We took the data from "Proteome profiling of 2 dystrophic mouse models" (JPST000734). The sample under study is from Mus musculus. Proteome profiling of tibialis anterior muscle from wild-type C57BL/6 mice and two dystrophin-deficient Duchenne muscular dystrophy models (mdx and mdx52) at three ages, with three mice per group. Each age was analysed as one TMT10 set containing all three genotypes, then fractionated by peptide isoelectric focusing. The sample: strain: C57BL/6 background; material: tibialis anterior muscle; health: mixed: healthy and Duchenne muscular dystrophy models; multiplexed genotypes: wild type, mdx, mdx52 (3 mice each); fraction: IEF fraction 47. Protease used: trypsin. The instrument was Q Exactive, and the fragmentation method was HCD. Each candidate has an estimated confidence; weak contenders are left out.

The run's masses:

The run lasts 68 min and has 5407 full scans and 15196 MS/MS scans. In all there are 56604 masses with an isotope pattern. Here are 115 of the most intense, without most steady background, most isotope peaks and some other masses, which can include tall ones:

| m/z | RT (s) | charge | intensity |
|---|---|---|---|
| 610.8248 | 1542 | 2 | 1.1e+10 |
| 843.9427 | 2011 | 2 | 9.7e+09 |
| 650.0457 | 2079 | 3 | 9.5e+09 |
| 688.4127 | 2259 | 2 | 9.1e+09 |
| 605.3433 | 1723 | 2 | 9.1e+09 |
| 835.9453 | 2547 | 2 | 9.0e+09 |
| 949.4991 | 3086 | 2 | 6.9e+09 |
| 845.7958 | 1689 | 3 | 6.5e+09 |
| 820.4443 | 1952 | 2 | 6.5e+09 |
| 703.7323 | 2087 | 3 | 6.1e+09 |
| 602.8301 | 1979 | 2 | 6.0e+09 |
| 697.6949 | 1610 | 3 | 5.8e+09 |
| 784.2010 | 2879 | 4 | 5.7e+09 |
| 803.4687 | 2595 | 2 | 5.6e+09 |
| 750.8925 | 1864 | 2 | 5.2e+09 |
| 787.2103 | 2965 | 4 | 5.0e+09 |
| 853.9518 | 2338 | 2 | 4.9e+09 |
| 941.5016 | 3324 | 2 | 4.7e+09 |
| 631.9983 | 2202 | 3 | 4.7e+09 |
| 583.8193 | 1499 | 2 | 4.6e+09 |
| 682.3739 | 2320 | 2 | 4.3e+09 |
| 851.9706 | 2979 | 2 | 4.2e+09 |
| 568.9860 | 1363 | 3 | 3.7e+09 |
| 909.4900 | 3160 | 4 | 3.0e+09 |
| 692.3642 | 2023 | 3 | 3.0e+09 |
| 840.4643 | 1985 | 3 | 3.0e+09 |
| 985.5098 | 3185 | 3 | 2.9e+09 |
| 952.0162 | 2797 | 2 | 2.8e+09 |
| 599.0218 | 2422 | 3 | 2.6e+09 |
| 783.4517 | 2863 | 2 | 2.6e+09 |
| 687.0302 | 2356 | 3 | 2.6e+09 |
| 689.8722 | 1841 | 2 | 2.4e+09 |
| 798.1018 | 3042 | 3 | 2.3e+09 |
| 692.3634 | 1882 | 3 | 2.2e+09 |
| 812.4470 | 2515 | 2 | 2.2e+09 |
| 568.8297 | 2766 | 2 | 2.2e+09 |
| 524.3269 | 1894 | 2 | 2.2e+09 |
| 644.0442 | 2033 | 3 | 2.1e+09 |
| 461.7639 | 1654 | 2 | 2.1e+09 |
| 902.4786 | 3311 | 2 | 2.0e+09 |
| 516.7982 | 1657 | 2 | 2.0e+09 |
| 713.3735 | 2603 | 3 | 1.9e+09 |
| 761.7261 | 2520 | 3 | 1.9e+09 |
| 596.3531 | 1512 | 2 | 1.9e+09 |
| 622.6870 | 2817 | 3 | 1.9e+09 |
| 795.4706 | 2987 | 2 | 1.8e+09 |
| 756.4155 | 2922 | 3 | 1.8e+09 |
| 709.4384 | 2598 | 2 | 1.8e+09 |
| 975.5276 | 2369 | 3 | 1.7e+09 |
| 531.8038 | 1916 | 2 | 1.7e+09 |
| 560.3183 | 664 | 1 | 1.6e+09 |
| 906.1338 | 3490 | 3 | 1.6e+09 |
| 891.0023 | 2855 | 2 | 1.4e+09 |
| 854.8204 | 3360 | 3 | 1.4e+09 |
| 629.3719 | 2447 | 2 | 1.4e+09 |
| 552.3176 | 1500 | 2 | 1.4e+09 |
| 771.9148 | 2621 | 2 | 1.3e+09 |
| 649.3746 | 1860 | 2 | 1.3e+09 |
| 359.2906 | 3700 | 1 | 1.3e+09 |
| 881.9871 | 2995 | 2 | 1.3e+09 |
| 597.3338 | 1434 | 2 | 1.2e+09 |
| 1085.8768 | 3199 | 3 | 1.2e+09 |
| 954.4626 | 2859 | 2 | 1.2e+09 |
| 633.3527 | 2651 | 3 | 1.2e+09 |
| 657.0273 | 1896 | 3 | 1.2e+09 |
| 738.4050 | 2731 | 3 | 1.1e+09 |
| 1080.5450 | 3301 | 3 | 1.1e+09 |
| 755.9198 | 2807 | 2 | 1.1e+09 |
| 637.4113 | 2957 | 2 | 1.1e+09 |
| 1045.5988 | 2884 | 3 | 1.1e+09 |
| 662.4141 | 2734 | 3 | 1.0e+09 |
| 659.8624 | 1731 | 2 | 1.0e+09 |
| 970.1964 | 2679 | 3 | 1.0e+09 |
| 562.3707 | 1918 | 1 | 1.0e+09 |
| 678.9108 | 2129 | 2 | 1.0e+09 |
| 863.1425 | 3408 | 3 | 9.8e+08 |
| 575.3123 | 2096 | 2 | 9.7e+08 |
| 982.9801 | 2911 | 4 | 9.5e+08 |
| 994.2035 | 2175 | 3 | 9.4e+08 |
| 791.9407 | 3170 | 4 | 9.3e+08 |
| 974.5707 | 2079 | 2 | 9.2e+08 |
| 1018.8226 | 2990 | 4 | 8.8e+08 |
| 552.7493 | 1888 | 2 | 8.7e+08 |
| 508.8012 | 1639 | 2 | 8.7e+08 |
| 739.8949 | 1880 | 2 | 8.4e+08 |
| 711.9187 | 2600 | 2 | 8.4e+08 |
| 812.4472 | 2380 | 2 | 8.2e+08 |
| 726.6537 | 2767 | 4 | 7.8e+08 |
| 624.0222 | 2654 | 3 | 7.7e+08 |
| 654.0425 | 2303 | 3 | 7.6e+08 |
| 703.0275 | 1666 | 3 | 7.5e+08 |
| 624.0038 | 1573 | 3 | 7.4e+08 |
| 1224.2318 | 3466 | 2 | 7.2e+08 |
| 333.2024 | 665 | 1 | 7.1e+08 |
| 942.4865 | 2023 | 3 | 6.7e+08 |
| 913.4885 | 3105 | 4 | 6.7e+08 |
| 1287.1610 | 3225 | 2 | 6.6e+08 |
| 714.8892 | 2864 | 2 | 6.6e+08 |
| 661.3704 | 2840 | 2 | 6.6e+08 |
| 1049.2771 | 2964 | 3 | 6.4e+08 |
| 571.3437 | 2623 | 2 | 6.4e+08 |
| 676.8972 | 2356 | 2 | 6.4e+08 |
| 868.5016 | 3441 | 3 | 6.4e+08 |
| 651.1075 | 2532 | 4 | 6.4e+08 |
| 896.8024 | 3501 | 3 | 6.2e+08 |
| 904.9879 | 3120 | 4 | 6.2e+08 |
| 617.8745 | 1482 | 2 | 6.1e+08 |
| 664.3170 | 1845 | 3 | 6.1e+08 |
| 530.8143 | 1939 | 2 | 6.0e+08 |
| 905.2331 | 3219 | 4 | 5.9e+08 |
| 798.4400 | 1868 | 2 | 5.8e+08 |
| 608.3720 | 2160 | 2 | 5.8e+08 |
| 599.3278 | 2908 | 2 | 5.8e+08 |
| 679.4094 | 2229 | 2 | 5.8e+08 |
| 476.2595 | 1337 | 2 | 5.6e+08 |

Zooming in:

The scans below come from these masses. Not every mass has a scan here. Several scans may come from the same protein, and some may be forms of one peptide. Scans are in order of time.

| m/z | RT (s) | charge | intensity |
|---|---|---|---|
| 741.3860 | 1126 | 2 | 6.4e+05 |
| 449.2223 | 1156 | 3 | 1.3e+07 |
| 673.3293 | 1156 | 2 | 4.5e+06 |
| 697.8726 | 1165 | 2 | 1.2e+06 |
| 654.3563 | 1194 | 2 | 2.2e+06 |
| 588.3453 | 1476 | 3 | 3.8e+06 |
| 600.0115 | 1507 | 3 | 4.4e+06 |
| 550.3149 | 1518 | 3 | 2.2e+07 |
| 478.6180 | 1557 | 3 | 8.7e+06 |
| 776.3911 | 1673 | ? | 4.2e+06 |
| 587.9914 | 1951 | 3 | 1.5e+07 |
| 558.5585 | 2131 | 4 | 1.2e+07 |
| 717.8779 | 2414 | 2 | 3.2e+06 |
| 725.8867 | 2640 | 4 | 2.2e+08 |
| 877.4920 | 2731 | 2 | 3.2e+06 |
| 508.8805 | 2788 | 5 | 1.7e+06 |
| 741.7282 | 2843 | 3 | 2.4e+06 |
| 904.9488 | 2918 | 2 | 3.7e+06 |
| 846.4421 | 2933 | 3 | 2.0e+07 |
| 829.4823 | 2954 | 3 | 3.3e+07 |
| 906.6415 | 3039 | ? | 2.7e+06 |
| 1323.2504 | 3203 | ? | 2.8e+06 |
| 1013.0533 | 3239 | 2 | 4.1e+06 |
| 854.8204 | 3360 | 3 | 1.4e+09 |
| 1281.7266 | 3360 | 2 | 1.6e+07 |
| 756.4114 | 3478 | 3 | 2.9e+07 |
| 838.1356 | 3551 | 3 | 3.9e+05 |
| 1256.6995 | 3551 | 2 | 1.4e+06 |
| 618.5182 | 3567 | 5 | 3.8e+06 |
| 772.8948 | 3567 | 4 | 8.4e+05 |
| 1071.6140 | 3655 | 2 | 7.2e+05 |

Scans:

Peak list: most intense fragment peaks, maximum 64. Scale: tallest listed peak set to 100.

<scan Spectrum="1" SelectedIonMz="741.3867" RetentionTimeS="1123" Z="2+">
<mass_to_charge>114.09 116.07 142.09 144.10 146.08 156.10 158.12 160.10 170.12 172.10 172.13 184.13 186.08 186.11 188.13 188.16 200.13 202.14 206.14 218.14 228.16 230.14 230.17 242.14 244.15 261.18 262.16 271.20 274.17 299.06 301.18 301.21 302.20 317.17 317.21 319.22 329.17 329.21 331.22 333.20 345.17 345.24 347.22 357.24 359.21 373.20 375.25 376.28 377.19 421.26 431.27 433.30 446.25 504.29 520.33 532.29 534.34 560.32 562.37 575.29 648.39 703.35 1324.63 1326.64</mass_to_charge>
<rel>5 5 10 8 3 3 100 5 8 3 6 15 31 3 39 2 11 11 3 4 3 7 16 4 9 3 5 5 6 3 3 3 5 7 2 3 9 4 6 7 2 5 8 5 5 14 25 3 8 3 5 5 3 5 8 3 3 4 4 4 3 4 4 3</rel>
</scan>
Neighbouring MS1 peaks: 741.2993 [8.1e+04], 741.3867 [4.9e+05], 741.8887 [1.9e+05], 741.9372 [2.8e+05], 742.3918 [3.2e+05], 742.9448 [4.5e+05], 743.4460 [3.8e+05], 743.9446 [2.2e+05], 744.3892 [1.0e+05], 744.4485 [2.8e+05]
Match: (tmt)-ESQ(deam)QMQSGK(tmt) (85%)
Source protein: Nebulin (Neb, A0A571BF58)
Fragment ions: 230.17 whole tag, 331.22 a1, 359.21 b1, 376.28 y1, 433.30 y2, 446.25 b2, 520.33 y3, 575.29 b3, 648.39 y4, 703.35 b4

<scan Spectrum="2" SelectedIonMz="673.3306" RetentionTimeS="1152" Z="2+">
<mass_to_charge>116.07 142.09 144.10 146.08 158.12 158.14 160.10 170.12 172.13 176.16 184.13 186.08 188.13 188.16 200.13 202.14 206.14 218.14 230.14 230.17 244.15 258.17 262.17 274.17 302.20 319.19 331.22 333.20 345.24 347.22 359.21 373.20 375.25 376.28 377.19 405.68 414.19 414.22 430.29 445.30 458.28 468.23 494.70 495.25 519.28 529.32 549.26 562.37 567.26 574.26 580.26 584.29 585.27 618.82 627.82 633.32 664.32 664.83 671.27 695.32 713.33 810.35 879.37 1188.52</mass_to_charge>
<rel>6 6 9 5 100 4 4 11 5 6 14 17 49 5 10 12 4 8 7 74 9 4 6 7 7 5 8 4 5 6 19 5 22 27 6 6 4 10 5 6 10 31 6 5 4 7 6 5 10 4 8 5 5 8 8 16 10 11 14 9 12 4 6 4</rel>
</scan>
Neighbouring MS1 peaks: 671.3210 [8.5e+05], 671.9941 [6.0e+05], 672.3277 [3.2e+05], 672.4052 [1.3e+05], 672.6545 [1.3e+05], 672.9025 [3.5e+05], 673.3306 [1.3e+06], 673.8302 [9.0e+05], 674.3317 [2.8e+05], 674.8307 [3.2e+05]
Match: (tmt)-EVAENC(cam)K(tmt) and a calcium ion in place of two protons (+37.947 Da), position not fixed by the fragments (90%)
Source protein: Isocitrate dehydrogenase [NAD] subunit alpha, mitochondrial (Idh3a, Q9D6R2)
Fragment ions: 230.17 whole tag, 331.22 a1, 359.21 b1, 376.28 y1, 430.29 a2, 458.28 b2, 519.28 y2-17, 529.32 b3, 633.32 y3-17, 664.32 precursor-18^2+, 664.83 precursor-18^2+ isotope, 810.35 b5

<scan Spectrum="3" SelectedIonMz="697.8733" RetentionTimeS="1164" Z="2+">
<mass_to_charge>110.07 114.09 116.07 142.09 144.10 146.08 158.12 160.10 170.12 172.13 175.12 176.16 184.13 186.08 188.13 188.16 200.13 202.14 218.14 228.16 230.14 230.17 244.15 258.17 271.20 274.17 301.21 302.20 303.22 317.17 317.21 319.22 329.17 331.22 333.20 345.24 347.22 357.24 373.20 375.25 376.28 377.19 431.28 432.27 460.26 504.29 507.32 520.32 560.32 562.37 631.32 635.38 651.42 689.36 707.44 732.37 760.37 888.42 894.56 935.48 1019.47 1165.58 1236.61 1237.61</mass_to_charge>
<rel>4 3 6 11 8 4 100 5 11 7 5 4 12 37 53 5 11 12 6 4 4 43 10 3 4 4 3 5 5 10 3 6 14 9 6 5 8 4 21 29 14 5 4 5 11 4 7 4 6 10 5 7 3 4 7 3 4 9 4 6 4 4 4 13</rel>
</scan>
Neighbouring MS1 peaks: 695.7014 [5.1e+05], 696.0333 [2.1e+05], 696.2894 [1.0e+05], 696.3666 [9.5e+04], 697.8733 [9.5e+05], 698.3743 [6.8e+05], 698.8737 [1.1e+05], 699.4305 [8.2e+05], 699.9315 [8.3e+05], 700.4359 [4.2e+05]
Match: (tmt)-TEGNEQMK(tmt) (90%)
Source protein: Small glutamine-rich tetratricopeptide repeat-containing protein alpha (Sgta, Q8BJU0)
Fragment ions: 230.17 whole tag, 303.22 a1, 331.22 b1, 376.28 y1, 432.27 a2, 460.26 b2, 507.32 y2, 631.32 b4, 635.38 y3, 689.36 precursor-17^2+, 732.37 a5, 760.37 b5, 888.42 b6, 935.48 y6, 1019.47 b7

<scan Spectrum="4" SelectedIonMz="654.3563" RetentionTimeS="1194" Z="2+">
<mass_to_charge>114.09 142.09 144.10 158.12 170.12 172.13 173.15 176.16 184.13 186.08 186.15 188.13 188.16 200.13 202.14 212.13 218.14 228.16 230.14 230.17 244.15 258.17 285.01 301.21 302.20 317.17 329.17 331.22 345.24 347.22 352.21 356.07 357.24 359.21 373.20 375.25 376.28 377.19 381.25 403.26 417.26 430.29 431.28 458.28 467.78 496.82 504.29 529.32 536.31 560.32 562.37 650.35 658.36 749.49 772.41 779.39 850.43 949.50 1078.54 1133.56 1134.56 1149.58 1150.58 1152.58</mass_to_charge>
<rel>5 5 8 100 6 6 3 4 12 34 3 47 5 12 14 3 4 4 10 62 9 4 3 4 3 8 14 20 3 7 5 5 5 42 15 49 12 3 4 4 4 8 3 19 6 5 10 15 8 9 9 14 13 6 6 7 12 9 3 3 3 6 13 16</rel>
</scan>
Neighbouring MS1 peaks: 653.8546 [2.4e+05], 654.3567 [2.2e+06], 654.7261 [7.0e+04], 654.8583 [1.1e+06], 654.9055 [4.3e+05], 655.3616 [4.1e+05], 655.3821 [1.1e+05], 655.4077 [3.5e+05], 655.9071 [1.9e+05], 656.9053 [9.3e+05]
Relative to scan 2, the neutral mass is about 37.95 Da lighter. The peaks in common include scan 2's b1, b2, b3 and y1. Shifted by that mass: that scan's b5 to 772.41.
Match: (tmt)-EVAENC(cam)K(tmt) (99%)
Source protein: Isocitrate dehydrogenase [NAD] subunit alpha, mitochondrial (Idh3a, Q9D6R2)
Fragment ions: 230.17 whole tag, 331.22 a1, 359.21 b1, 376.28 y1, 430.29 a2, 458.28 b2, 529.32 b3, 536.31 y2, 650.35 y3, 658.36 b4, 772.41 b5, 779.39 y4, 850.43 y5, 949.50 y6

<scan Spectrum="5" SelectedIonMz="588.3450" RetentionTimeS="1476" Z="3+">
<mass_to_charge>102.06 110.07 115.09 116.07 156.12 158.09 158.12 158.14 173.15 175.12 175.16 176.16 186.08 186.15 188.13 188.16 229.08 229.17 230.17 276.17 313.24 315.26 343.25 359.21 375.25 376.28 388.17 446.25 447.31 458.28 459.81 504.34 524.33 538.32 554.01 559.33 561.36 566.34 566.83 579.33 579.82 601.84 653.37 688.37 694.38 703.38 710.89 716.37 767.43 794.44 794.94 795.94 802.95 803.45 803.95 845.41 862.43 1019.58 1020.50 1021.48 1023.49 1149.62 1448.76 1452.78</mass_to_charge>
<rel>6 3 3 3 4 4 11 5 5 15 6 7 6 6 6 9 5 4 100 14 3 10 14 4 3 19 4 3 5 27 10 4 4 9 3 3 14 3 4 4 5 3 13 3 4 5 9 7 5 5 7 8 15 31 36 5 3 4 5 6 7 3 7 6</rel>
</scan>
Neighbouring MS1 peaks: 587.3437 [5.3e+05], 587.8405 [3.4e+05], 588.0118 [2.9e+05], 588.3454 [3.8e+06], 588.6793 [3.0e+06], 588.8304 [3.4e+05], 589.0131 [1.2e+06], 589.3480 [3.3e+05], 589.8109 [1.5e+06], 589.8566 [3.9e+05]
Match: (tmt)-IDEEEK(tmt)GQK(tmt) (99%)
Source protein: Spastin (Spast, A0A3B2WC92)
Fragment ions: 102.06 imm E, 230.17 whole tag, 315.26 a1, 343.25 b1, 376.28 y1, 458.28 b2, 459.81 y4^2+, 504.34 y2, 524.33 y5^2+, 559.33 a3, 561.36 y3, 601.84 b6^2+, 653.37 y7^2+, 688.37 a4, 694.38 b8^2+, 710.89 y8^2+, 716.37 b4, 845.41 b5

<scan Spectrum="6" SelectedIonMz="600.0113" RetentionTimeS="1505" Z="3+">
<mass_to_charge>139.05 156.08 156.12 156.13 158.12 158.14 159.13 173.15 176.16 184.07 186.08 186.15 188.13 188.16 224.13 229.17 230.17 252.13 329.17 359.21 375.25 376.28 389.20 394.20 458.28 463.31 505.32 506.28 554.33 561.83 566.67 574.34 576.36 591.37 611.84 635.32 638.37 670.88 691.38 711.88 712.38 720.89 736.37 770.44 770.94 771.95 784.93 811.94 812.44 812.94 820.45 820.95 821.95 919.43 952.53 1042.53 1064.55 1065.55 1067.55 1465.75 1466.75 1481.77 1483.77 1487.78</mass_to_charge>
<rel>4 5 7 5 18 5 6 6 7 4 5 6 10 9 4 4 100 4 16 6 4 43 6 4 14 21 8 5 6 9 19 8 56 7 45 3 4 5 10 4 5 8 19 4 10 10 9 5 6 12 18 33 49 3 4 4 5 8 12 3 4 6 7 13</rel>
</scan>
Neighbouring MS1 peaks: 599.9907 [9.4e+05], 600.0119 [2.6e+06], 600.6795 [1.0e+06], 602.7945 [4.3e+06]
Match: (tmt)-K(succ)YK(tmt)EDAEK(tmt) (90%)
Source protein: Nebulin (Neb, A0A571BF58)
Fragment ions: 230.17 whole tag, 376.28 y1, 458.28 b1, 505.32 y2, 554.33 b4^2+, 576.36 y3, 611.84 b5^2+, 670.88 y7^2+, 691.38 y4, 711.88 b7^2+, 712.38 b7^2+ isotope

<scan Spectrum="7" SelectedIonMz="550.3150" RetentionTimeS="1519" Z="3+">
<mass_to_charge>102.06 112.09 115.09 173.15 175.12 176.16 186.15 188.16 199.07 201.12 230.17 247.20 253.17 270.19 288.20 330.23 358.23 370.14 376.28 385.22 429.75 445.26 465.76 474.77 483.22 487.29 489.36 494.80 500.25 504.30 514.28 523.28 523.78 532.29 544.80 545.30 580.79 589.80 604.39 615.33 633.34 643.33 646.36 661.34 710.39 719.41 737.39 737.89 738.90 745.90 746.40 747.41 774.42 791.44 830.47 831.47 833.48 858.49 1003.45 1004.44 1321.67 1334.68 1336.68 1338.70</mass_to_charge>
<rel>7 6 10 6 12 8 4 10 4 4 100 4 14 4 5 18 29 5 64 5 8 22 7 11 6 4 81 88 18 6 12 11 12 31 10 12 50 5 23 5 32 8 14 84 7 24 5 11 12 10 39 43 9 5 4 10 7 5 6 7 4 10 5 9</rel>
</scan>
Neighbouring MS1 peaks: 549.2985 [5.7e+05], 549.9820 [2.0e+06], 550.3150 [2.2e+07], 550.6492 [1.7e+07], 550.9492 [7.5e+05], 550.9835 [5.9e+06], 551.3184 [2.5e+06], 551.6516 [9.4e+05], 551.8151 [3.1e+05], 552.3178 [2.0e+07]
Match: (tmt)-QSSEIRDDIK(tmt) (99%)
Source protein: Nebulin (Neb, A0A571BF58)
Fragment ions: 102.06 imm E, 112.09 imm R-17, 230.17 whole tag, 270.19 int. IR, 330.23 a1, 358.23 b1, 376.28 y1, 385.22 int. IRD, 429.75 y5-17^2+, 445.26 b2, 465.76 b6^2+, 489.36 y2, 494.80 y6^2+, 500.25 int. IRDD, 504.30 a3, 514.28 b3-18, 523.28 b7^2+, 523.78 b7^2+ isotope, 532.29 b3, 580.79 b8^2+, 604.39 y3, 633.34 a4, 643.33 b4-18, 646.36 y9^2+, 661.34 b4, 719.41 y4, 774.42 b5, 858.49 y5-17

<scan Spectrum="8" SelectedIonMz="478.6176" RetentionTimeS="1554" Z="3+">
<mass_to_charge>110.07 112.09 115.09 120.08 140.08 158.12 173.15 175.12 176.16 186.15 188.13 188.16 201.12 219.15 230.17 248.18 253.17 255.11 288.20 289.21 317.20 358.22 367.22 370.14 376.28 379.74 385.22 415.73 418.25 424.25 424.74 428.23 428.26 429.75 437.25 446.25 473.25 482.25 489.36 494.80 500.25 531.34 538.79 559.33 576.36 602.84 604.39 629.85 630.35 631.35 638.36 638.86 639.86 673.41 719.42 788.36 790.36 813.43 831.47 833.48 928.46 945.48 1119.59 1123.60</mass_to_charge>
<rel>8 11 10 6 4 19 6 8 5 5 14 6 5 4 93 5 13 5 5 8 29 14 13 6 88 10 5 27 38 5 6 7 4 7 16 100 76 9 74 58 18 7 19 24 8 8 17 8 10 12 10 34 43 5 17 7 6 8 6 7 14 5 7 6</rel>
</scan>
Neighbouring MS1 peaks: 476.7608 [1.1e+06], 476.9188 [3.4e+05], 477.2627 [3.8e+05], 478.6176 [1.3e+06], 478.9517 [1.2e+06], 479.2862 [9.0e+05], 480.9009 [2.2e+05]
Against scan 7, the neutral mass is about 215.09 Da lighter. Shared peaks include that scan's y1, y2, y3, y4 and y6^2+. Shifted by that mass, divided by the ion's charge: scan 7's b3 to 317.20 (b1 here), b4 to 446.25 (b2 here), b5 to 559.33 (b3 here), b6^2+ to 358.22 (b4^2+ here), b7^2+ to 415.73 (b5^2+ here).
Match: (tmt)-SEIRDDIK(tmt) (99%)
Source protein: Nebulin (Neb, A0A571BF58)
Fragment ions: 112.09 imm R-17, 230.17 whole tag, 289.21 a1, 317.20 b1, 358.22 b4^2+, 376.28 y1, 385.22 int. IRD, 415.73 b5^2+, 418.25 a2, 428.23 b2-18, 429.75 y5-17^2+, 446.25 b2, 473.25 b6^2+, 489.36 y2, 494.80 y6^2+, 500.25 int. IRDD, 531.34 a3, 559.33 b3, 604.39 y3, 719.42 y4, 813.43 b5-17, 928.46 b6-17, 945.48 b6

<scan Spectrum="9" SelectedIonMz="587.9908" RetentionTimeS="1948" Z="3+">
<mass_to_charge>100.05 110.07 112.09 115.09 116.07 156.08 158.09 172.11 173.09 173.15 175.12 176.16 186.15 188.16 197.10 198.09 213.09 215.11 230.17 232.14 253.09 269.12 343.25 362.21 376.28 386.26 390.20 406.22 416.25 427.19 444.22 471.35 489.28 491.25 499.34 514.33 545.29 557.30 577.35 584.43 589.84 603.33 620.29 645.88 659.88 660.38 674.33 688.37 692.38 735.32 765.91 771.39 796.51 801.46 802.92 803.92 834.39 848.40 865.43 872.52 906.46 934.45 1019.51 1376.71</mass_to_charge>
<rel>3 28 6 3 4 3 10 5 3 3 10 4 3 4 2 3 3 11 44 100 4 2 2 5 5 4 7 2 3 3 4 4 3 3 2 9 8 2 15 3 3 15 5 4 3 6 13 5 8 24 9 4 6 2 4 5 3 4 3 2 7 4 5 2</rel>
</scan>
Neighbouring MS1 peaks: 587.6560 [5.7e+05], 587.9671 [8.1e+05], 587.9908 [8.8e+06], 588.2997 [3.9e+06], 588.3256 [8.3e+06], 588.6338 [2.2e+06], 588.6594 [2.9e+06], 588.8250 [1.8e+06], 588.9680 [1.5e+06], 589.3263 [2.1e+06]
Match: (tmt)-C(cam)TEDIK(tmt)LPDGR (99%)
Source protein: Cytochrome P450, family 4, subfamily f, polypeptide 39 (Cyp4f39, Q8BGU0)
Fragment ions: 112.09 imm R-17, 158.09 y1-17, 175.12 y1, 213.09 int. PD, 215.11 y2-17, 230.17 whole tag, 232.14 y2, 362.21 a1, 390.20 b1, 427.19 y4-17, 444.22 y4, 471.35 int. IK(tmt), 491.25 b2, 514.33 y7^2+, 557.30 y5, 584.43 int. IK(tmt)L, 603.33 b6^2+, 620.29 b3, 659.88 b7^2+, 735.32 b4, 765.91 b9^2+, 848.40 b5
Probably co-isolated: (tmt)-WEEPYHDGGSK(tmt) (3+, m/z 588.30): 376.28 y1, 545.29 b2, 577.35 y4, 674.33 b3, 692.38 y5, 771.39 b4, 934.45 b5

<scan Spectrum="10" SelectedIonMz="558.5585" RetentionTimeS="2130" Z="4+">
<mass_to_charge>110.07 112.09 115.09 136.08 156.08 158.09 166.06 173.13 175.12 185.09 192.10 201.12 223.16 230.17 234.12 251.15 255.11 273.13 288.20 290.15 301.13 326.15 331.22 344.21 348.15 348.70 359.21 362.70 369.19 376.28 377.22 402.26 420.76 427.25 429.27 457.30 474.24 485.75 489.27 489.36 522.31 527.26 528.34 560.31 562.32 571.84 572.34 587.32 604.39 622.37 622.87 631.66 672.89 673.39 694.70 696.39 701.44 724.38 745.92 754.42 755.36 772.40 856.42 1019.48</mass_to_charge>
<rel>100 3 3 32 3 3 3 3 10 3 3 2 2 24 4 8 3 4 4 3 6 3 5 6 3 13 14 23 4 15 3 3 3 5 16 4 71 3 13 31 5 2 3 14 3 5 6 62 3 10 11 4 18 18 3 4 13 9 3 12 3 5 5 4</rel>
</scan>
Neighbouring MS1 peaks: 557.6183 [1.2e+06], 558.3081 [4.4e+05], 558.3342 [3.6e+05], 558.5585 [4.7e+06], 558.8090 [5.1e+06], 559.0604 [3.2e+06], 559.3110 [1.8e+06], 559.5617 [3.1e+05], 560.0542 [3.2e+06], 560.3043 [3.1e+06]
Match: (tmt)-EN(deam)LHYTTVADRPDIK(tmt) (99%)
Source protein: Nebulin (Neb, A0A571BF58)
Fragment ions: 110.07 imm H, 112.09 imm R-17, 136.08 imm Y, 173.13 int. TV-28, 201.12 int. TV, 223.16 int. LH-28, 230.17 whole tag, 251.15 int. LH, 273.13 int. HY-28, 301.13 int. HY, 331.22 a1, 359.21 b1, 362.70 b4^2+, 369.19 int. DRP, 376.28 y1, 420.76 y5-17^2+, 429.27 y5^2+, 474.24 b2, 485.75 b6-18^2+, 489.36 y2, 522.31 y7^2+, 571.84 y8^2+, 572.34 y8^2+ isotope, 587.32 b3, 604.39 y3, 622.37 y9^2+, 622.87 y9^2+ isotope, 672.89 y10^2+, 673.39 y10^2+ isotope, 696.39 a4, 701.44 y4, 724.38 b4, 754.42 y11^2+

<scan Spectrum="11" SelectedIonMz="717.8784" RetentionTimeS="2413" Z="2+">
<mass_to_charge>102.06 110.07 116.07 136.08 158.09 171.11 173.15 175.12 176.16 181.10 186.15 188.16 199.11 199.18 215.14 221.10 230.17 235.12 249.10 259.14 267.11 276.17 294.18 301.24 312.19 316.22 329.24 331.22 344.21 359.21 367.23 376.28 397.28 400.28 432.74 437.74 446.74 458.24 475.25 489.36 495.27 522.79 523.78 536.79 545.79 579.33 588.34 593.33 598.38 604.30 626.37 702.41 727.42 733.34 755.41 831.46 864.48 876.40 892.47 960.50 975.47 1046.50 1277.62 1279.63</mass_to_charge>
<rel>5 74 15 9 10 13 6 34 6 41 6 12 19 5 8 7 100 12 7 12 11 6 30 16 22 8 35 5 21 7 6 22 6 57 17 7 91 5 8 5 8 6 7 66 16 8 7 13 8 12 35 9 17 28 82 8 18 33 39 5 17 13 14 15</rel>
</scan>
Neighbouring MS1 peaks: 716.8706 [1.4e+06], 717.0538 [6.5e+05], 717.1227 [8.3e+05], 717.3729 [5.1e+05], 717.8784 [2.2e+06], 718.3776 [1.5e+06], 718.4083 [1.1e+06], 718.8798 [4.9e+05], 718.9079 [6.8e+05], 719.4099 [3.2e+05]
Match: (tmt)-NMEEE(me)VAITR (90%)
Source protein: 2-oxoglutarate dehydrogenase complex component E1 (Ogdh, Q60597)
Fragment ions: 102.06 imm E, 158.09 y1-17, 175.12 y1, 230.17 whole tag, 259.14 y2-17, 276.17 y2, 316.22 a1, 344.21 b1, 475.25 b2, 604.30 b3, 702.41 y6, 733.34 b4, 831.46 y7, 876.40 b5, 960.50 y8, 975.47 b6, 1046.50 b7

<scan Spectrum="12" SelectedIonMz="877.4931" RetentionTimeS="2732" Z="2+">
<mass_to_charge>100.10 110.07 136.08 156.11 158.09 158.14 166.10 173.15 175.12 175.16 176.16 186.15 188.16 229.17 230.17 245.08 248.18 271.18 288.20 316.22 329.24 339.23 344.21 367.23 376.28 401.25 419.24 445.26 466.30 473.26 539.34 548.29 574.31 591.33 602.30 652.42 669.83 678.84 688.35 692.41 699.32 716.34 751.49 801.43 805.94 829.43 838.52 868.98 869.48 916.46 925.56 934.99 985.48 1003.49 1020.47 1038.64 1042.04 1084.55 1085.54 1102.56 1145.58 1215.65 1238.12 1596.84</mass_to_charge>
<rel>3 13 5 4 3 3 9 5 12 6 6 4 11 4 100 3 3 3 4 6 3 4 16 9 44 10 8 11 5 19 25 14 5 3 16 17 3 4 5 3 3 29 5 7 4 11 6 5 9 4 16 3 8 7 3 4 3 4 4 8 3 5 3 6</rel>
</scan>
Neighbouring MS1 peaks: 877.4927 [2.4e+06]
Match: (tmt)-NQ(deam)ENISSVLYK(tmt) (50%); or (tmt)-NQ(deam)ENLSSVLYK(tmt) (50%)
Source protein: Nebulin (Neb, A0A571BF58)
Fragment ions under the best match: 136.08 imm Y, 230.17 whole tag, 316.22 a1, 344.21 b1, 376.28 y1, 445.26 a2, 473.26 b2, 539.34 y2, 574.31 a3, 602.30 b3, 652.42 y3, 688.35 a4, 699.32 b4-17, 716.34 b4, 751.49 y4, 801.43 a5, 829.43 b5, 838.52 y5, 868.98 precursor-17^2+, 869.48 precursor-17^2+ isotope, 916.46 b6, 925.56 y6, 985.48 b7-18, 1003.49 b7, 1038.64 y7, 1084.55 b8-18, 1085.54 b8-18 isotope, 1102.56 b8, 1215.65 b9

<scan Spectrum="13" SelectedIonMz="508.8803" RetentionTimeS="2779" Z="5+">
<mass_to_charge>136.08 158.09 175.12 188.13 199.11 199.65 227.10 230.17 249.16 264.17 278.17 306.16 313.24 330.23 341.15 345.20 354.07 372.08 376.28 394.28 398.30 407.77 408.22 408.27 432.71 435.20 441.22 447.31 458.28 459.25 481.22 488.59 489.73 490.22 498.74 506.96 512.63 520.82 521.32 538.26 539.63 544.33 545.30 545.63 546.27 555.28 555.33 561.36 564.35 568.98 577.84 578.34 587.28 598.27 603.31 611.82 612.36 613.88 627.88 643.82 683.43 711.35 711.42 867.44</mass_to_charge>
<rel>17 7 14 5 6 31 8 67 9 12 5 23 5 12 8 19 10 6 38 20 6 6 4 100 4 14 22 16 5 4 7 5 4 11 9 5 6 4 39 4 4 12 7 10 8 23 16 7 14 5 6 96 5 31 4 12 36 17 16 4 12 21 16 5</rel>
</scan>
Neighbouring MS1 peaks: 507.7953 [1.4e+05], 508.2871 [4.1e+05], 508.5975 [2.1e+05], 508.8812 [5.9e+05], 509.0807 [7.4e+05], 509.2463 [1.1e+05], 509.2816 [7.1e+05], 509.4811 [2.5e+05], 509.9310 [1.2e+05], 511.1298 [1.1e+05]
Match: (tmt)-DLK(tmt)PENVLLDAQM(ox)NAK(tmt) with a calcium ion in place of two protons (+37.947 Da) (unlocalised) (90%)
Source protein: 5'-AMP-activated protein kinase catalytic subunit alpha-2 (Prkaa2, Q8BRK8)
Fragment ions: 230.17 whole tag, 341.15 int. PEN, 345.20 b1, 376.28 y1, 408.27 b3^2+, 447.31 y2, 458.28 b2, 521.32 b5^2+, 544.33 y3-17, 555.28 y8-64^2+, 561.36 y3, 578.34 b6^2+, 587.28 y8^2+, 611.82 y9-64^2+, 627.88 b7^2+, 643.82 y9^2+

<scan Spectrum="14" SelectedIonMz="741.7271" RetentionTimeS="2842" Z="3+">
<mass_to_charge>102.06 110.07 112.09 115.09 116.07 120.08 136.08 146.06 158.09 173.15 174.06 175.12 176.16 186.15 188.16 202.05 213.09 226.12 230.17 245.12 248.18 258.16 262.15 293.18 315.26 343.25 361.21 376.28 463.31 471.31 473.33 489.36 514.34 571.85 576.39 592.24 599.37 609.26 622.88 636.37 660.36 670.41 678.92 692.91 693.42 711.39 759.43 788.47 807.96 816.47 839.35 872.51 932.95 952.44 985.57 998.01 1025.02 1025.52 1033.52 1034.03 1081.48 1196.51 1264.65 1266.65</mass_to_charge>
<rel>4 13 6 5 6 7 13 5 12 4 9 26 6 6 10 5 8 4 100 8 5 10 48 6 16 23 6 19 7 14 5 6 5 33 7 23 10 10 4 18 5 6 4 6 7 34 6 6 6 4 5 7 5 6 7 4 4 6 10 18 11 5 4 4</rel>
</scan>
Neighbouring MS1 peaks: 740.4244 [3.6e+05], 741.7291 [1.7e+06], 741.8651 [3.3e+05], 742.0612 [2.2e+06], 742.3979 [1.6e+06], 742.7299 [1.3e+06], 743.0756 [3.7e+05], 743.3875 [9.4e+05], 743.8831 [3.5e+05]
Match: (tmt)-LQQAK(tmt)DEITEW(diox)ESR (90%)
Source protein: Sorting nexin-1 (Snx1, Q9WV80)
Fragment ions: 102.06 imm E, 112.09 imm R-17, 158.09 y1-17, 175.12 y1, 230.17 whole tag, 245.12 y2-17, 262.15 y2, 315.26 a1, 343.25 b1, 471.31 b2, 514.34 b5^2+, 571.85 b6^2+, 592.24 y4-17, 599.37 b3, 609.26 y4, 636.37 b7^2+, 670.41 b4, 692.91 b8^2+, 693.42 b8^2+ isotope, 807.96 b10^2+, 839.35 y6, 952.44 y7, 1081.48 y8, 1196.51 y9

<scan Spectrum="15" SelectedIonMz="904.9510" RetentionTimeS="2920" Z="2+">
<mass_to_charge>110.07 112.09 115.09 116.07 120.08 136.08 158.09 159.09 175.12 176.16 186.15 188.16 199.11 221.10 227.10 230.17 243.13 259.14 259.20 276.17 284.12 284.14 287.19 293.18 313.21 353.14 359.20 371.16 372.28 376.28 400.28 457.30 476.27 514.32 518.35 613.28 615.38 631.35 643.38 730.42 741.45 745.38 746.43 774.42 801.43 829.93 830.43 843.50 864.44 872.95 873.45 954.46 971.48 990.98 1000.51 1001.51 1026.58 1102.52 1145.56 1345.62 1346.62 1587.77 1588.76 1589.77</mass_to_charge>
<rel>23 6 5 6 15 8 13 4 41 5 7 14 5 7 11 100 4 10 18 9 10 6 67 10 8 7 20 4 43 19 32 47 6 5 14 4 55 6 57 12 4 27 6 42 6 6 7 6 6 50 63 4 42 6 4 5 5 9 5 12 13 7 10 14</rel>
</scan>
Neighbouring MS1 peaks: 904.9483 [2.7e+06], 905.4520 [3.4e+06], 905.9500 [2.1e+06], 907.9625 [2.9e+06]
Match: (tmt)-GIGWMPEGSIEM(ox)TR (99%)
Source protein: Nebulin (Neb, A0A571BF58)
Fragment ions: 112.09 imm R-17, 158.09 y1-17, 159.09 imm W, 175.12 y1, 230.17 whole tag, 259.14 y2-17, 259.20 a1, 276.17 y2, 284.12 int. PEG, 287.19 b1, 359.20 y3-64, 371.16 int. PEGS, 372.28 a2, 400.28 b2, 457.30 b3, 613.28 int. PEGSIE, 615.38 a4, 643.38 b4, 745.38 y7-64, 746.43 a5, 774.42 b5, 872.95 precursor-64^2+, 873.45 precursor-64^2+ isotope, 971.48 y9-64, 1000.51 b7, 1001.51 b7 isotope, 1102.52 y10-64, 1345.62 y12-64, 1346.62 y12-64 isotope

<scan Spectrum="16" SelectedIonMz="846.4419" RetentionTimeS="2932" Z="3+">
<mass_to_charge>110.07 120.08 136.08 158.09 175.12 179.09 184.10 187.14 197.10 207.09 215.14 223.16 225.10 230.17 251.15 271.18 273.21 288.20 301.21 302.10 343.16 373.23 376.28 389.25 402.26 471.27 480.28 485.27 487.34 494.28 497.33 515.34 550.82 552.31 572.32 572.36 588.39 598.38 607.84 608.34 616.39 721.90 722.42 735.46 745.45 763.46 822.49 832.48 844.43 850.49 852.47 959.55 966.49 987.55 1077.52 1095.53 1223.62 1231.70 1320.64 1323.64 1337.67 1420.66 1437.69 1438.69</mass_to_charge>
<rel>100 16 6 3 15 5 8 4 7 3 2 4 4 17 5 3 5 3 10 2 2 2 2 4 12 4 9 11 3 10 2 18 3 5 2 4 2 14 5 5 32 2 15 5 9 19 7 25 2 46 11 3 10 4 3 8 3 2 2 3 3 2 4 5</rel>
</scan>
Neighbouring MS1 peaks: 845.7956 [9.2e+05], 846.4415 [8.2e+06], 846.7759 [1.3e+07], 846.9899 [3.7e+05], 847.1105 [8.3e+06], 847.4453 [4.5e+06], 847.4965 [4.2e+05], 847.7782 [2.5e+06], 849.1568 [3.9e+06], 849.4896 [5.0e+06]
Match: (tmt)-ATLTFSHLNK(succ)EDEGLYTIR (90%)
Source protein: Myomesin-1 (Myom1, Q62234)
Fragment ions: 110.07 imm H, 120.08 imm F, 136.08 imm Y, 158.09 y1-17, 175.12 y1, 187.14 int. TL-28, 197.10 int. SH-28, 207.09 int. SH-18, 215.14 int. TL, 223.16 int. HL-28, 225.10 int. SH, 230.17 whole tag, 251.15 int. HL, 271.18 y2-17, 273.21 a1, 288.20 y2, 301.21 b1, 302.10 int. DEG, 343.16 int. NK(succ), 389.25 y3, 402.26 b2, 485.27 b7-18^2+, 487.34 a3, 494.28 b7^2+, 497.33 b3-18, 515.34 b3, 550.82 b8^2+, 552.31 y4, 588.39 a4, 598.38 b4-18, 607.84 b9^2+, 608.34 b9^2+ isotope, 616.39 b4, 721.90 b10^2+, 722.42 y6, 735.46 a5, 745.45 b5-18, 763.46 b5, 822.49 a6, 832.48 b6-18, 850.49 b6, 959.55 a7, 966.49 y8, 987.55 b7, 1077.52 y9-18, 1095.53 y9, 1323.64 y10, 1420.66 y11-17, 1437.69 y11, 1438.69 y11 isotope

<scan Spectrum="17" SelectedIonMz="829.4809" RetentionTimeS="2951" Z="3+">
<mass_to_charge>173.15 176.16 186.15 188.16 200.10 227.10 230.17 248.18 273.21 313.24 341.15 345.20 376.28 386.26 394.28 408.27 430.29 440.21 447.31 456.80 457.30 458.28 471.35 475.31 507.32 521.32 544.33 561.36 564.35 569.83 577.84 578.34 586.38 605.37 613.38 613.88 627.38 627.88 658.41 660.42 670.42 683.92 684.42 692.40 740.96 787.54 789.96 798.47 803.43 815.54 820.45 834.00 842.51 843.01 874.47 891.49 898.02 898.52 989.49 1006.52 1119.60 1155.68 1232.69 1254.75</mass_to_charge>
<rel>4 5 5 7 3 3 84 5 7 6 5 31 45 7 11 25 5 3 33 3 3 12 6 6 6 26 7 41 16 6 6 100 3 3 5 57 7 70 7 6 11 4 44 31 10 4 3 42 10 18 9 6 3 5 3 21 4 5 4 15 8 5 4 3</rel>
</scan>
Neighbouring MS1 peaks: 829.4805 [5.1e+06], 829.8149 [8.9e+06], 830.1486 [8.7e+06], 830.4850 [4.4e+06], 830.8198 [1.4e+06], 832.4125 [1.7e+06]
Relative to scan 13, the neutral mass is about 53.94 Da lighter. Recurring here: scan 13's b2, b3^2+, b5^2+, b6^2+, b7^2+, y1, y2 and y3.
Match: (tmt)-DLK(tmt)PENVLLDAQMNAK(tmt) (99%)
Source protein: 5'-AMP-activated protein kinase catalytic subunit alpha-2 (Prkaa2, Q8BRK8)
Fragment ions: 200.10 int. AQ, 227.10 int. PE, 230.17 whole tag, 341.15 int. PEN, 345.20 b1, 376.28 y1, 408.27 b3^2+, 430.29 a2, 440.21 int. PENV, 447.31 y2, 456.80 b4^2+, 457.30 b4^2+ isotope, 458.28 b2, 471.35 int. LK(tmt), 521.32 b5^2+, 544.33 y3-17, 561.36 y3, 569.83 b6-17^2+, 578.34 b6^2+, 627.88 b7^2+, 684.42 b8^2+, 692.40 y4, 740.96 b9^2+, 787.54 a3, 789.96 b10-17^2+, 798.47 b10^2+, 803.43 y5-17, 815.54 b3, 820.45 y5, 834.00 b11^2+, 874.47 y6-17, 891.49 y6, 898.02 b12^2+, 898.52 b12^2+ isotope, 989.49 y7-17, 1006.52 y7, 1119.60 y8, 1155.68 b6, 1232.69 y9, 1254.75 b7

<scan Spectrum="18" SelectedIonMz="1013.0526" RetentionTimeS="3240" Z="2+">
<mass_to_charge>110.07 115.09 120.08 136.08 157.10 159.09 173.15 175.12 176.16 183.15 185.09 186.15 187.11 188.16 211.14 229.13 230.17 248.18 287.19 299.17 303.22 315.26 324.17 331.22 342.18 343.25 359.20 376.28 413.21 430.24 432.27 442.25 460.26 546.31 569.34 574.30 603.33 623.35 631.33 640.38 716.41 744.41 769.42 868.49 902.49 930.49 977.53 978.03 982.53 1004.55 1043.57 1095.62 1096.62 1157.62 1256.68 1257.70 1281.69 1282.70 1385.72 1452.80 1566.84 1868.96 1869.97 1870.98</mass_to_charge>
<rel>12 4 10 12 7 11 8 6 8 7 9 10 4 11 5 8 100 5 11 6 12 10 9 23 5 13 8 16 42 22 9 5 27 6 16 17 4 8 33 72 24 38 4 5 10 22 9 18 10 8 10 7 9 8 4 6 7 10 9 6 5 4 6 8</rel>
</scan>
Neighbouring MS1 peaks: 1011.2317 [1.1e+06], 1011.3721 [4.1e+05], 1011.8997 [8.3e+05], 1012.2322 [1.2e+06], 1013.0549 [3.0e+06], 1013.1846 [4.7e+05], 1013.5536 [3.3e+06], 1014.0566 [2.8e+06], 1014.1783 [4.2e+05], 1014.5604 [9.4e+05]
Match: (tmt)-TENGLWLNVEPLPSRA (99%)
Source protein: Cytochrome P450, family 4, subfamily f, polypeptide 39 (Cyp4f39, Q8BGU0)
Fragment ions: 157.10 int. PS-28, 159.09 imm W, 183.15 int. PL-28, 185.09 int. PS, 211.14 int. PL, 229.13 y2-17, 230.17 whole tag, 303.22 a1, 331.22 b1, 413.21 y4-17, 430.24 y4, 432.27 a2, 442.25 b2-18, 460.26 b2, 546.31 a3, 574.30 b3, 603.33 a4, 623.35 y6-17, 631.33 b4, 640.38 y6, 716.41 a5, 744.41 b5, 769.42 y7, 868.49 y8, 902.49 a6, 930.49 b6, 982.53 y9, 1004.55 precursor-17^2+, 1043.57 b7, 1095.62 y10, 1096.62 y10 isotope, 1157.62 b8, 1256.68 b9, 1281.69 y11, 1282.70 y11 isotope, 1385.72 b10

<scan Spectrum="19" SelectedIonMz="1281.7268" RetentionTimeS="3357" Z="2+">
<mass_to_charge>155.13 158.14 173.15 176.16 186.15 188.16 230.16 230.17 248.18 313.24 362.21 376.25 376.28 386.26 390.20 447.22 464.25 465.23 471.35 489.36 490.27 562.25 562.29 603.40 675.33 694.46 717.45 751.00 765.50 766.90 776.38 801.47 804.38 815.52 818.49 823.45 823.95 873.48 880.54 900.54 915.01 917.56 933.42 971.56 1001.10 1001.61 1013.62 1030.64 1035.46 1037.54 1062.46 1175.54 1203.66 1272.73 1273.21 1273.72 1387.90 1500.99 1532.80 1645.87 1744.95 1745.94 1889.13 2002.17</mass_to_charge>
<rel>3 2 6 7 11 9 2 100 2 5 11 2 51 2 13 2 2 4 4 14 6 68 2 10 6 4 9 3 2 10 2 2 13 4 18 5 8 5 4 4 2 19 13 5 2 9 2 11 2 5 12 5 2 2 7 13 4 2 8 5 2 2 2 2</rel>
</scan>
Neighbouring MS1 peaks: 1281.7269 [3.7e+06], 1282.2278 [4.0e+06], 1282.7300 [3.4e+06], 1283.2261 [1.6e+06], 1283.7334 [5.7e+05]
Match: (tmt)-C(cam)GDLEEELK(tmt)IVTNNLK(tmt) (99%)
Source protein: Tropomyosin beta chain (Tpm2, P58774)
Fragment ions: 230.17 whole tag, 362.21 a1, 376.28 y1, 390.20 b1, 447.22 b2, 471.35 y2-18, 489.36 y2, 562.25 b3, 603.40 y3, 675.33 b4, 694.46 y8^2+, 717.45 y4, 751.00 y9^2+, 766.90 b9^2+, 776.38 a5, 801.47 y5-17, 804.38 b5, 815.52 y10^2+, 818.49 y5, 823.45 b10^2+, 823.95 b10^2+ isotope, 900.54 y6-17, 917.56 y6, 933.42 b6, 1001.10 y13^2+, 1013.62 y7-17, 1030.64 y7, 1037.54 b14^2+, 1062.46 b7, 1175.54 b8, 1272.73 precursor-18^2+, 1273.21 precursor-17^2+, 1273.72 precursor-17^2+ isotope, 1387.90 y8, 1500.99 y9, 1532.80 b9, 1645.87 b10, 1744.95 b11

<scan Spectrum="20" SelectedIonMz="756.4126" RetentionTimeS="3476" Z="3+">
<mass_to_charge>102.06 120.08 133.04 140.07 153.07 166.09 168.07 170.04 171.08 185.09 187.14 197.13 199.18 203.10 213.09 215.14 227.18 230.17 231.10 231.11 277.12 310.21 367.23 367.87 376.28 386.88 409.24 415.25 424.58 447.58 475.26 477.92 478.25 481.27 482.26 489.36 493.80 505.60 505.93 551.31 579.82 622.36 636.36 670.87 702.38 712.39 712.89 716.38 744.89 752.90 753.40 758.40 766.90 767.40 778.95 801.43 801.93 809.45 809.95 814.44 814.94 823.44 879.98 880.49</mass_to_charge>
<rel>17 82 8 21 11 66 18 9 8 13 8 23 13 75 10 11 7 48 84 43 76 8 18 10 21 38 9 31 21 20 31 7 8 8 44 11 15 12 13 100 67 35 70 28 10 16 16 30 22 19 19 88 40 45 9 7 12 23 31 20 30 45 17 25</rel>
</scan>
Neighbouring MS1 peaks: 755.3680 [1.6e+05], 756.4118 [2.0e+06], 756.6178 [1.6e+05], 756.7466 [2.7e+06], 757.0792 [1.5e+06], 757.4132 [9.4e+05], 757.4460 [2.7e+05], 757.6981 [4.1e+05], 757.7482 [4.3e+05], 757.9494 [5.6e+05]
Match: (tmt)-HDFK(tmt)DGIC(cam)TLLITEF (99%)
Source protein: Myomesin-1 (Myom1, Q62234)
Fragment ions: 102.06 imm E, 120.08 imm F, 133.04 imm C(cam), 166.09 y1, 187.14 int. TL-28, 197.13 int. TL-18, 199.18 int. LL-28, 203.10 int. TE-28, 213.09 int. TE-18, 215.14 int. TL, 227.18 int. LL, 230.17 whole tag, 231.10 int. TE, 277.12 y2-18, 367.23 b1, 482.26 b2, 493.80 b4^2+, 551.31 b5^2+, 579.82 b6^2+, 636.36 b7^2+, 716.38 b8^2+, 766.90 b9^2+, 767.40 b9^2+ isotope, 814.44 b10-18^2+, 814.94 b10-18^2+ isotope, 823.44 b10^2+, 879.98 b11^2+, 880.49 b11^2+ isotope

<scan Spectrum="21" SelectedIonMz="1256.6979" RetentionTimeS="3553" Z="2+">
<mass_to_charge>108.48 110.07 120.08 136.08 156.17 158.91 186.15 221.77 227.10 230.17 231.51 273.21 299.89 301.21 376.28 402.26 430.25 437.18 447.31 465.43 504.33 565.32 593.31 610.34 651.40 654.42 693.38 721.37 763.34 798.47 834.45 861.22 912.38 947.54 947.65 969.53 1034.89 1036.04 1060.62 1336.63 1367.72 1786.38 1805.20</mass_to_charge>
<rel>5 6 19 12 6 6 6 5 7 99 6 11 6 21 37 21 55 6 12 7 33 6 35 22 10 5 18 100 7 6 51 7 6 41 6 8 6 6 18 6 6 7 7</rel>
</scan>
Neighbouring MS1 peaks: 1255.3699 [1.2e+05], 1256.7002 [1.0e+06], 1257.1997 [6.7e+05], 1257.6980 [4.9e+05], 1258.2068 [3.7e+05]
Match: (tmt)-AEYQILLASPEVNGFFGAK(tmt) (99%)
Source protein: CDP-diacylglycerol--glycerol-3-phosphate 3-phosphatidyltransferase, mitochondrial (Pgs1, Q8BHF7)
Fragment ions: 120.08 imm F, 136.08 imm Y, 227.10 int. PE, 230.17 whole tag, 273.21 a1, 301.21 b1, 376.28 y1, 402.26 a2, 430.25 b2, 447.31 y2, 504.33 y3, 565.32 a3, 593.31 b3, 651.40 y4, 693.38 a4, 721.37 b4, 798.47 y5, 834.45 b5, 947.54 b6, 969.53 y7, 1060.62 b7

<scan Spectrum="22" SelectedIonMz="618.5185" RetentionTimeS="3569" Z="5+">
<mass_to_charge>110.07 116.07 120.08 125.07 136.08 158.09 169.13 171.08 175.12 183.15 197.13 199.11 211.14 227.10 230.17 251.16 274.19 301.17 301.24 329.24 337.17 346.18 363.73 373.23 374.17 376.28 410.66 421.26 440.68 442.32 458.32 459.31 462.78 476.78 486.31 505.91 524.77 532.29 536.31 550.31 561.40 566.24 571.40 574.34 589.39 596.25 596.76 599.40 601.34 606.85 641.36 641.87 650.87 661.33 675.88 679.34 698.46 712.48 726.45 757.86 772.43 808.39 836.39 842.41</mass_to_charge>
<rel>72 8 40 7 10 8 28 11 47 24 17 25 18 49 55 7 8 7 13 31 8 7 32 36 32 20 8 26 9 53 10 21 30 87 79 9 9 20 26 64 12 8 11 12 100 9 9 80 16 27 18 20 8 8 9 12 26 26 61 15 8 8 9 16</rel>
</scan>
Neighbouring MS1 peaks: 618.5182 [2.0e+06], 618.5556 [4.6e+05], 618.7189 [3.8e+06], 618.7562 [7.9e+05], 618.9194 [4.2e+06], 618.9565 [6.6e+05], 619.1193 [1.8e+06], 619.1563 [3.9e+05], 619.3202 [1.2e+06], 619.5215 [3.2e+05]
Match: (tmt)-VIFHPEFLSSTSPLLPVDYEEFVR, carrying a calcium ion in place of two protons (+37.947 Da) at an undetermined site (90%)
Source protein: Glycogen [starch] synthase, muscle (Gys1, Q9Z1E4)
Fragment ions: 110.07 imm H, 120.08 imm F, 136.08 imm Y, 158.09 y1-17, 169.13 int. PV-28, 175.12 y1, 183.15 int. PL-28, 197.13 int. PV, 199.11 int. PE-28, 211.14 int. PL, 227.10 int. PE, 230.17 whole tag, 274.19 y2, 301.24 a1, 329.24 b1, 363.73 b4^2+, 374.17 int. PEF, 421.26 y3, 442.32 b2, 476.78 b6^2+, 532.29 y4-18, 550.31 b7^2+, 561.40 a3, 589.39 b3, 596.25 y9^2+, 596.76 y9^2+ isotope, 606.85 b8^2+, 641.36 b9-18^2+, 641.87 b9-18^2+ isotope, 661.33 y5-18, 679.34 y5, 698.46 a4, 726.45 b4, 757.86 y12^2+, 842.41 y6

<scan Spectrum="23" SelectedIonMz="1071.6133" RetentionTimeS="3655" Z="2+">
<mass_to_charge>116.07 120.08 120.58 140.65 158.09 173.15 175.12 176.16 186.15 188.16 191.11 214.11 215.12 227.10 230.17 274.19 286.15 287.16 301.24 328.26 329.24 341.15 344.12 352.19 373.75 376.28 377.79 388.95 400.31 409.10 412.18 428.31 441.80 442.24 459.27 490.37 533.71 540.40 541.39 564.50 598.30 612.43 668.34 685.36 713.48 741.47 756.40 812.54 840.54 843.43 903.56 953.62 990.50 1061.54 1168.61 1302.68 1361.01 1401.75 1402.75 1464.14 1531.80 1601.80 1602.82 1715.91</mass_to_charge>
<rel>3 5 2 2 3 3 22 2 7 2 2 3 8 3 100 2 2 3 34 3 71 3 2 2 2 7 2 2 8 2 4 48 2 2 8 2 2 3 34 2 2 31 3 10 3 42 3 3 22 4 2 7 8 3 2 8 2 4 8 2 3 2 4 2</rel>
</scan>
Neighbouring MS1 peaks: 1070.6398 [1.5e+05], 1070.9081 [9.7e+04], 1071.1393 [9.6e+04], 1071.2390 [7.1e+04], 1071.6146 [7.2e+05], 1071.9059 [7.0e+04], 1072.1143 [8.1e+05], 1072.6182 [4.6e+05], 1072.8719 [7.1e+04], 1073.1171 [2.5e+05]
Match: (tmt)-VVLAEVIQAFSAPENAVR (99%)
Source protein: Protein C10 (Grcc10, O35127)
Fragment ions: 120.08 imm F, 158.09 y1-17, 175.12 y1, 227.10 int. PE, 230.17 whole tag, 274.19 y2, 301.24 a1, 329.24 b1, 341.15 int. PEN, 400.31 a2, 412.18 int. APEN, 428.31 b2, 442.24 y4-17, 459.27 y4, 541.39 b3, 612.43 b4, 668.34 y6-17, 685.36 y6, 713.48 a5, 741.47 b5, 756.40 y7, 812.54 a6, 840.54 b6, 843.43 y8, 953.62 b7, 990.50 y9, 1061.54 y10, 1302.68 y12, 1401.75 y13

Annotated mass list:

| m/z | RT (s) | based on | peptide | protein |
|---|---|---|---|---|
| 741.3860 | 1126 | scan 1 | (tmt)-ESQ(deam)QMQSGK(tmt) | Neb |
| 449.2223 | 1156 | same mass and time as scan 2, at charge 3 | (tmt)-EVAENC(cam)K(tmt) and a calcium ion in place of two protons (+37.947 Da), position not fixed by the fragments | Idh3a |
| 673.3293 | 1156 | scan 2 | (tmt)-EVAENC(cam)K(tmt) with a calcium ion in place of two protons (+37.947 Da) (unlocalised) | Idh3a |
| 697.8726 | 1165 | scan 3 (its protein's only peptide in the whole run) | (tmt)-TEGNEQMK(tmt) | Sgta (rests on one peptide) |
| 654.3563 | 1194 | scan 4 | (tmt)-EVAENC(cam)K(tmt) | Idh3a |
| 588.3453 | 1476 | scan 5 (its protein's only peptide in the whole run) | (tmt)-IDEEEK(tmt)GQK(tmt) | Spast (rests on one peptide) |
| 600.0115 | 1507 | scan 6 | (tmt)-K(succ)YK(tmt)EDAEK(tmt) | Neb |
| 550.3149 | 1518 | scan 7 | (tmt)-QSSEIRDDIK(tmt) | Neb |
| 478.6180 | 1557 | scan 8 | (tmt)-SEIRDDIK(tmt) | Neb |
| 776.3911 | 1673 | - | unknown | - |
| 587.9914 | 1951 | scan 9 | (tmt)-C(cam)TEDIK(tmt)LPDGR | Cyp4f39 |
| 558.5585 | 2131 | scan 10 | (tmt)-EN(deam)LHYTTVADRPDIK(tmt) | Neb |
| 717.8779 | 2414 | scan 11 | (tmt)-NMEEE(me)VAITR | Ogdh |
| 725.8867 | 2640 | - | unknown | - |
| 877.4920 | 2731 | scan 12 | (tmt)-NQ(deam)ENISSVLYK(tmt) (I or L uncertain) | Neb |
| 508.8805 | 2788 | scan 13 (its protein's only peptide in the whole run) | (tmt)-DLK(tmt)PENVLLDAQM(ox)NAK(tmt) + a calcium ion in place of two protons (+37.947 Da) (site open) | Prkaa2 (rests on one peptide) |
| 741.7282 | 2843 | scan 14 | (tmt)-LQQAK(tmt)DEITEW(diox)ESR | Snx1 |
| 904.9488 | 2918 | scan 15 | (tmt)-GIGWMPEGSIEM(ox)TR | Neb |
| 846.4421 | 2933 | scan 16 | (tmt)-ATLTFSHLNK(succ)EDEGLYTIR | Myom1 |
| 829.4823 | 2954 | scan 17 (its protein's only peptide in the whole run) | (tmt)-DLK(tmt)PENVLLDAQMNAK(tmt) | Prkaa2 (rests on one peptide) |
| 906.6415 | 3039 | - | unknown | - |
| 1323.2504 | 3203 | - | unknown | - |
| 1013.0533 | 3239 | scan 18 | (tmt)-TENGLWLNVEPLPSRA | Cyp4f39 |
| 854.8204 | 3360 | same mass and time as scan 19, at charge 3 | (tmt)-C(cam)GDLEEELK(tmt)IVTNNLK(tmt) | Tpm2 |
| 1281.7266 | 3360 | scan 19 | (tmt)-C(cam)GDLEEELK(tmt)IVTNNLK(tmt) | Tpm2 |
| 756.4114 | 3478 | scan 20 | (tmt)-HDFK(tmt)DGIC(cam)TLLITEF | Myom1 |
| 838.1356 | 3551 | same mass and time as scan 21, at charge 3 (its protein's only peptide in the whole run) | (tmt)-AEYQILLASPEVNGFFGAK(tmt) | Pgs1 (rests on one peptide) |
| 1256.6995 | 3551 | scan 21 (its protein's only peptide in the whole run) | (tmt)-AEYQILLASPEVNGFFGAK(tmt) | Pgs1 (rests on one peptide) |
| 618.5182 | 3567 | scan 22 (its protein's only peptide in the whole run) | (tmt)-VIFHPEFLSSTSPLLPVDYEEFVR and a calcium ion in place of two protons (+37.947 Da), position not fixed by the fragments | Gys1 (rests on one peptide) |
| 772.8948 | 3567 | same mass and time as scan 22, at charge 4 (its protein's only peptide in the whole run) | (tmt)-VIFHPEFLSSTSPLLPVDYEEFVR plus a calcium ion in place of two protons (+37.947 Da), site not determined | Gys1 (rests on one peptide) |
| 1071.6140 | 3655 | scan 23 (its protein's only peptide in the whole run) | (tmt)-VVLAEVIQAFSAPENAVR | Grcc10 (rests on one peptide) |

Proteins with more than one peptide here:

- Scans 1, 6, 7, 8, 10, 12 and 15: 7 peptides of Nebulin (Neb, A0A571BF58). These scans cover residues 4117-4130, 4894-4903, 6491-6505, 6686-6694, 6842-6849 and 7121-7131 of its 7523 residues.
- Scans 9 and 18: 2 peptides of Cytochrome P450, family 4, subfamily f, polypeptide 39 (Cyp4f39, Q8BGU0). These scans cover residues 410-420 and 517-532 of its 532 residues.
- Scans 16 and 20: 2 peptides of Myomesin-1 (Myom1, Q62234). These scans cover residues 445-463 and 1386-1400 of its 1667 residues.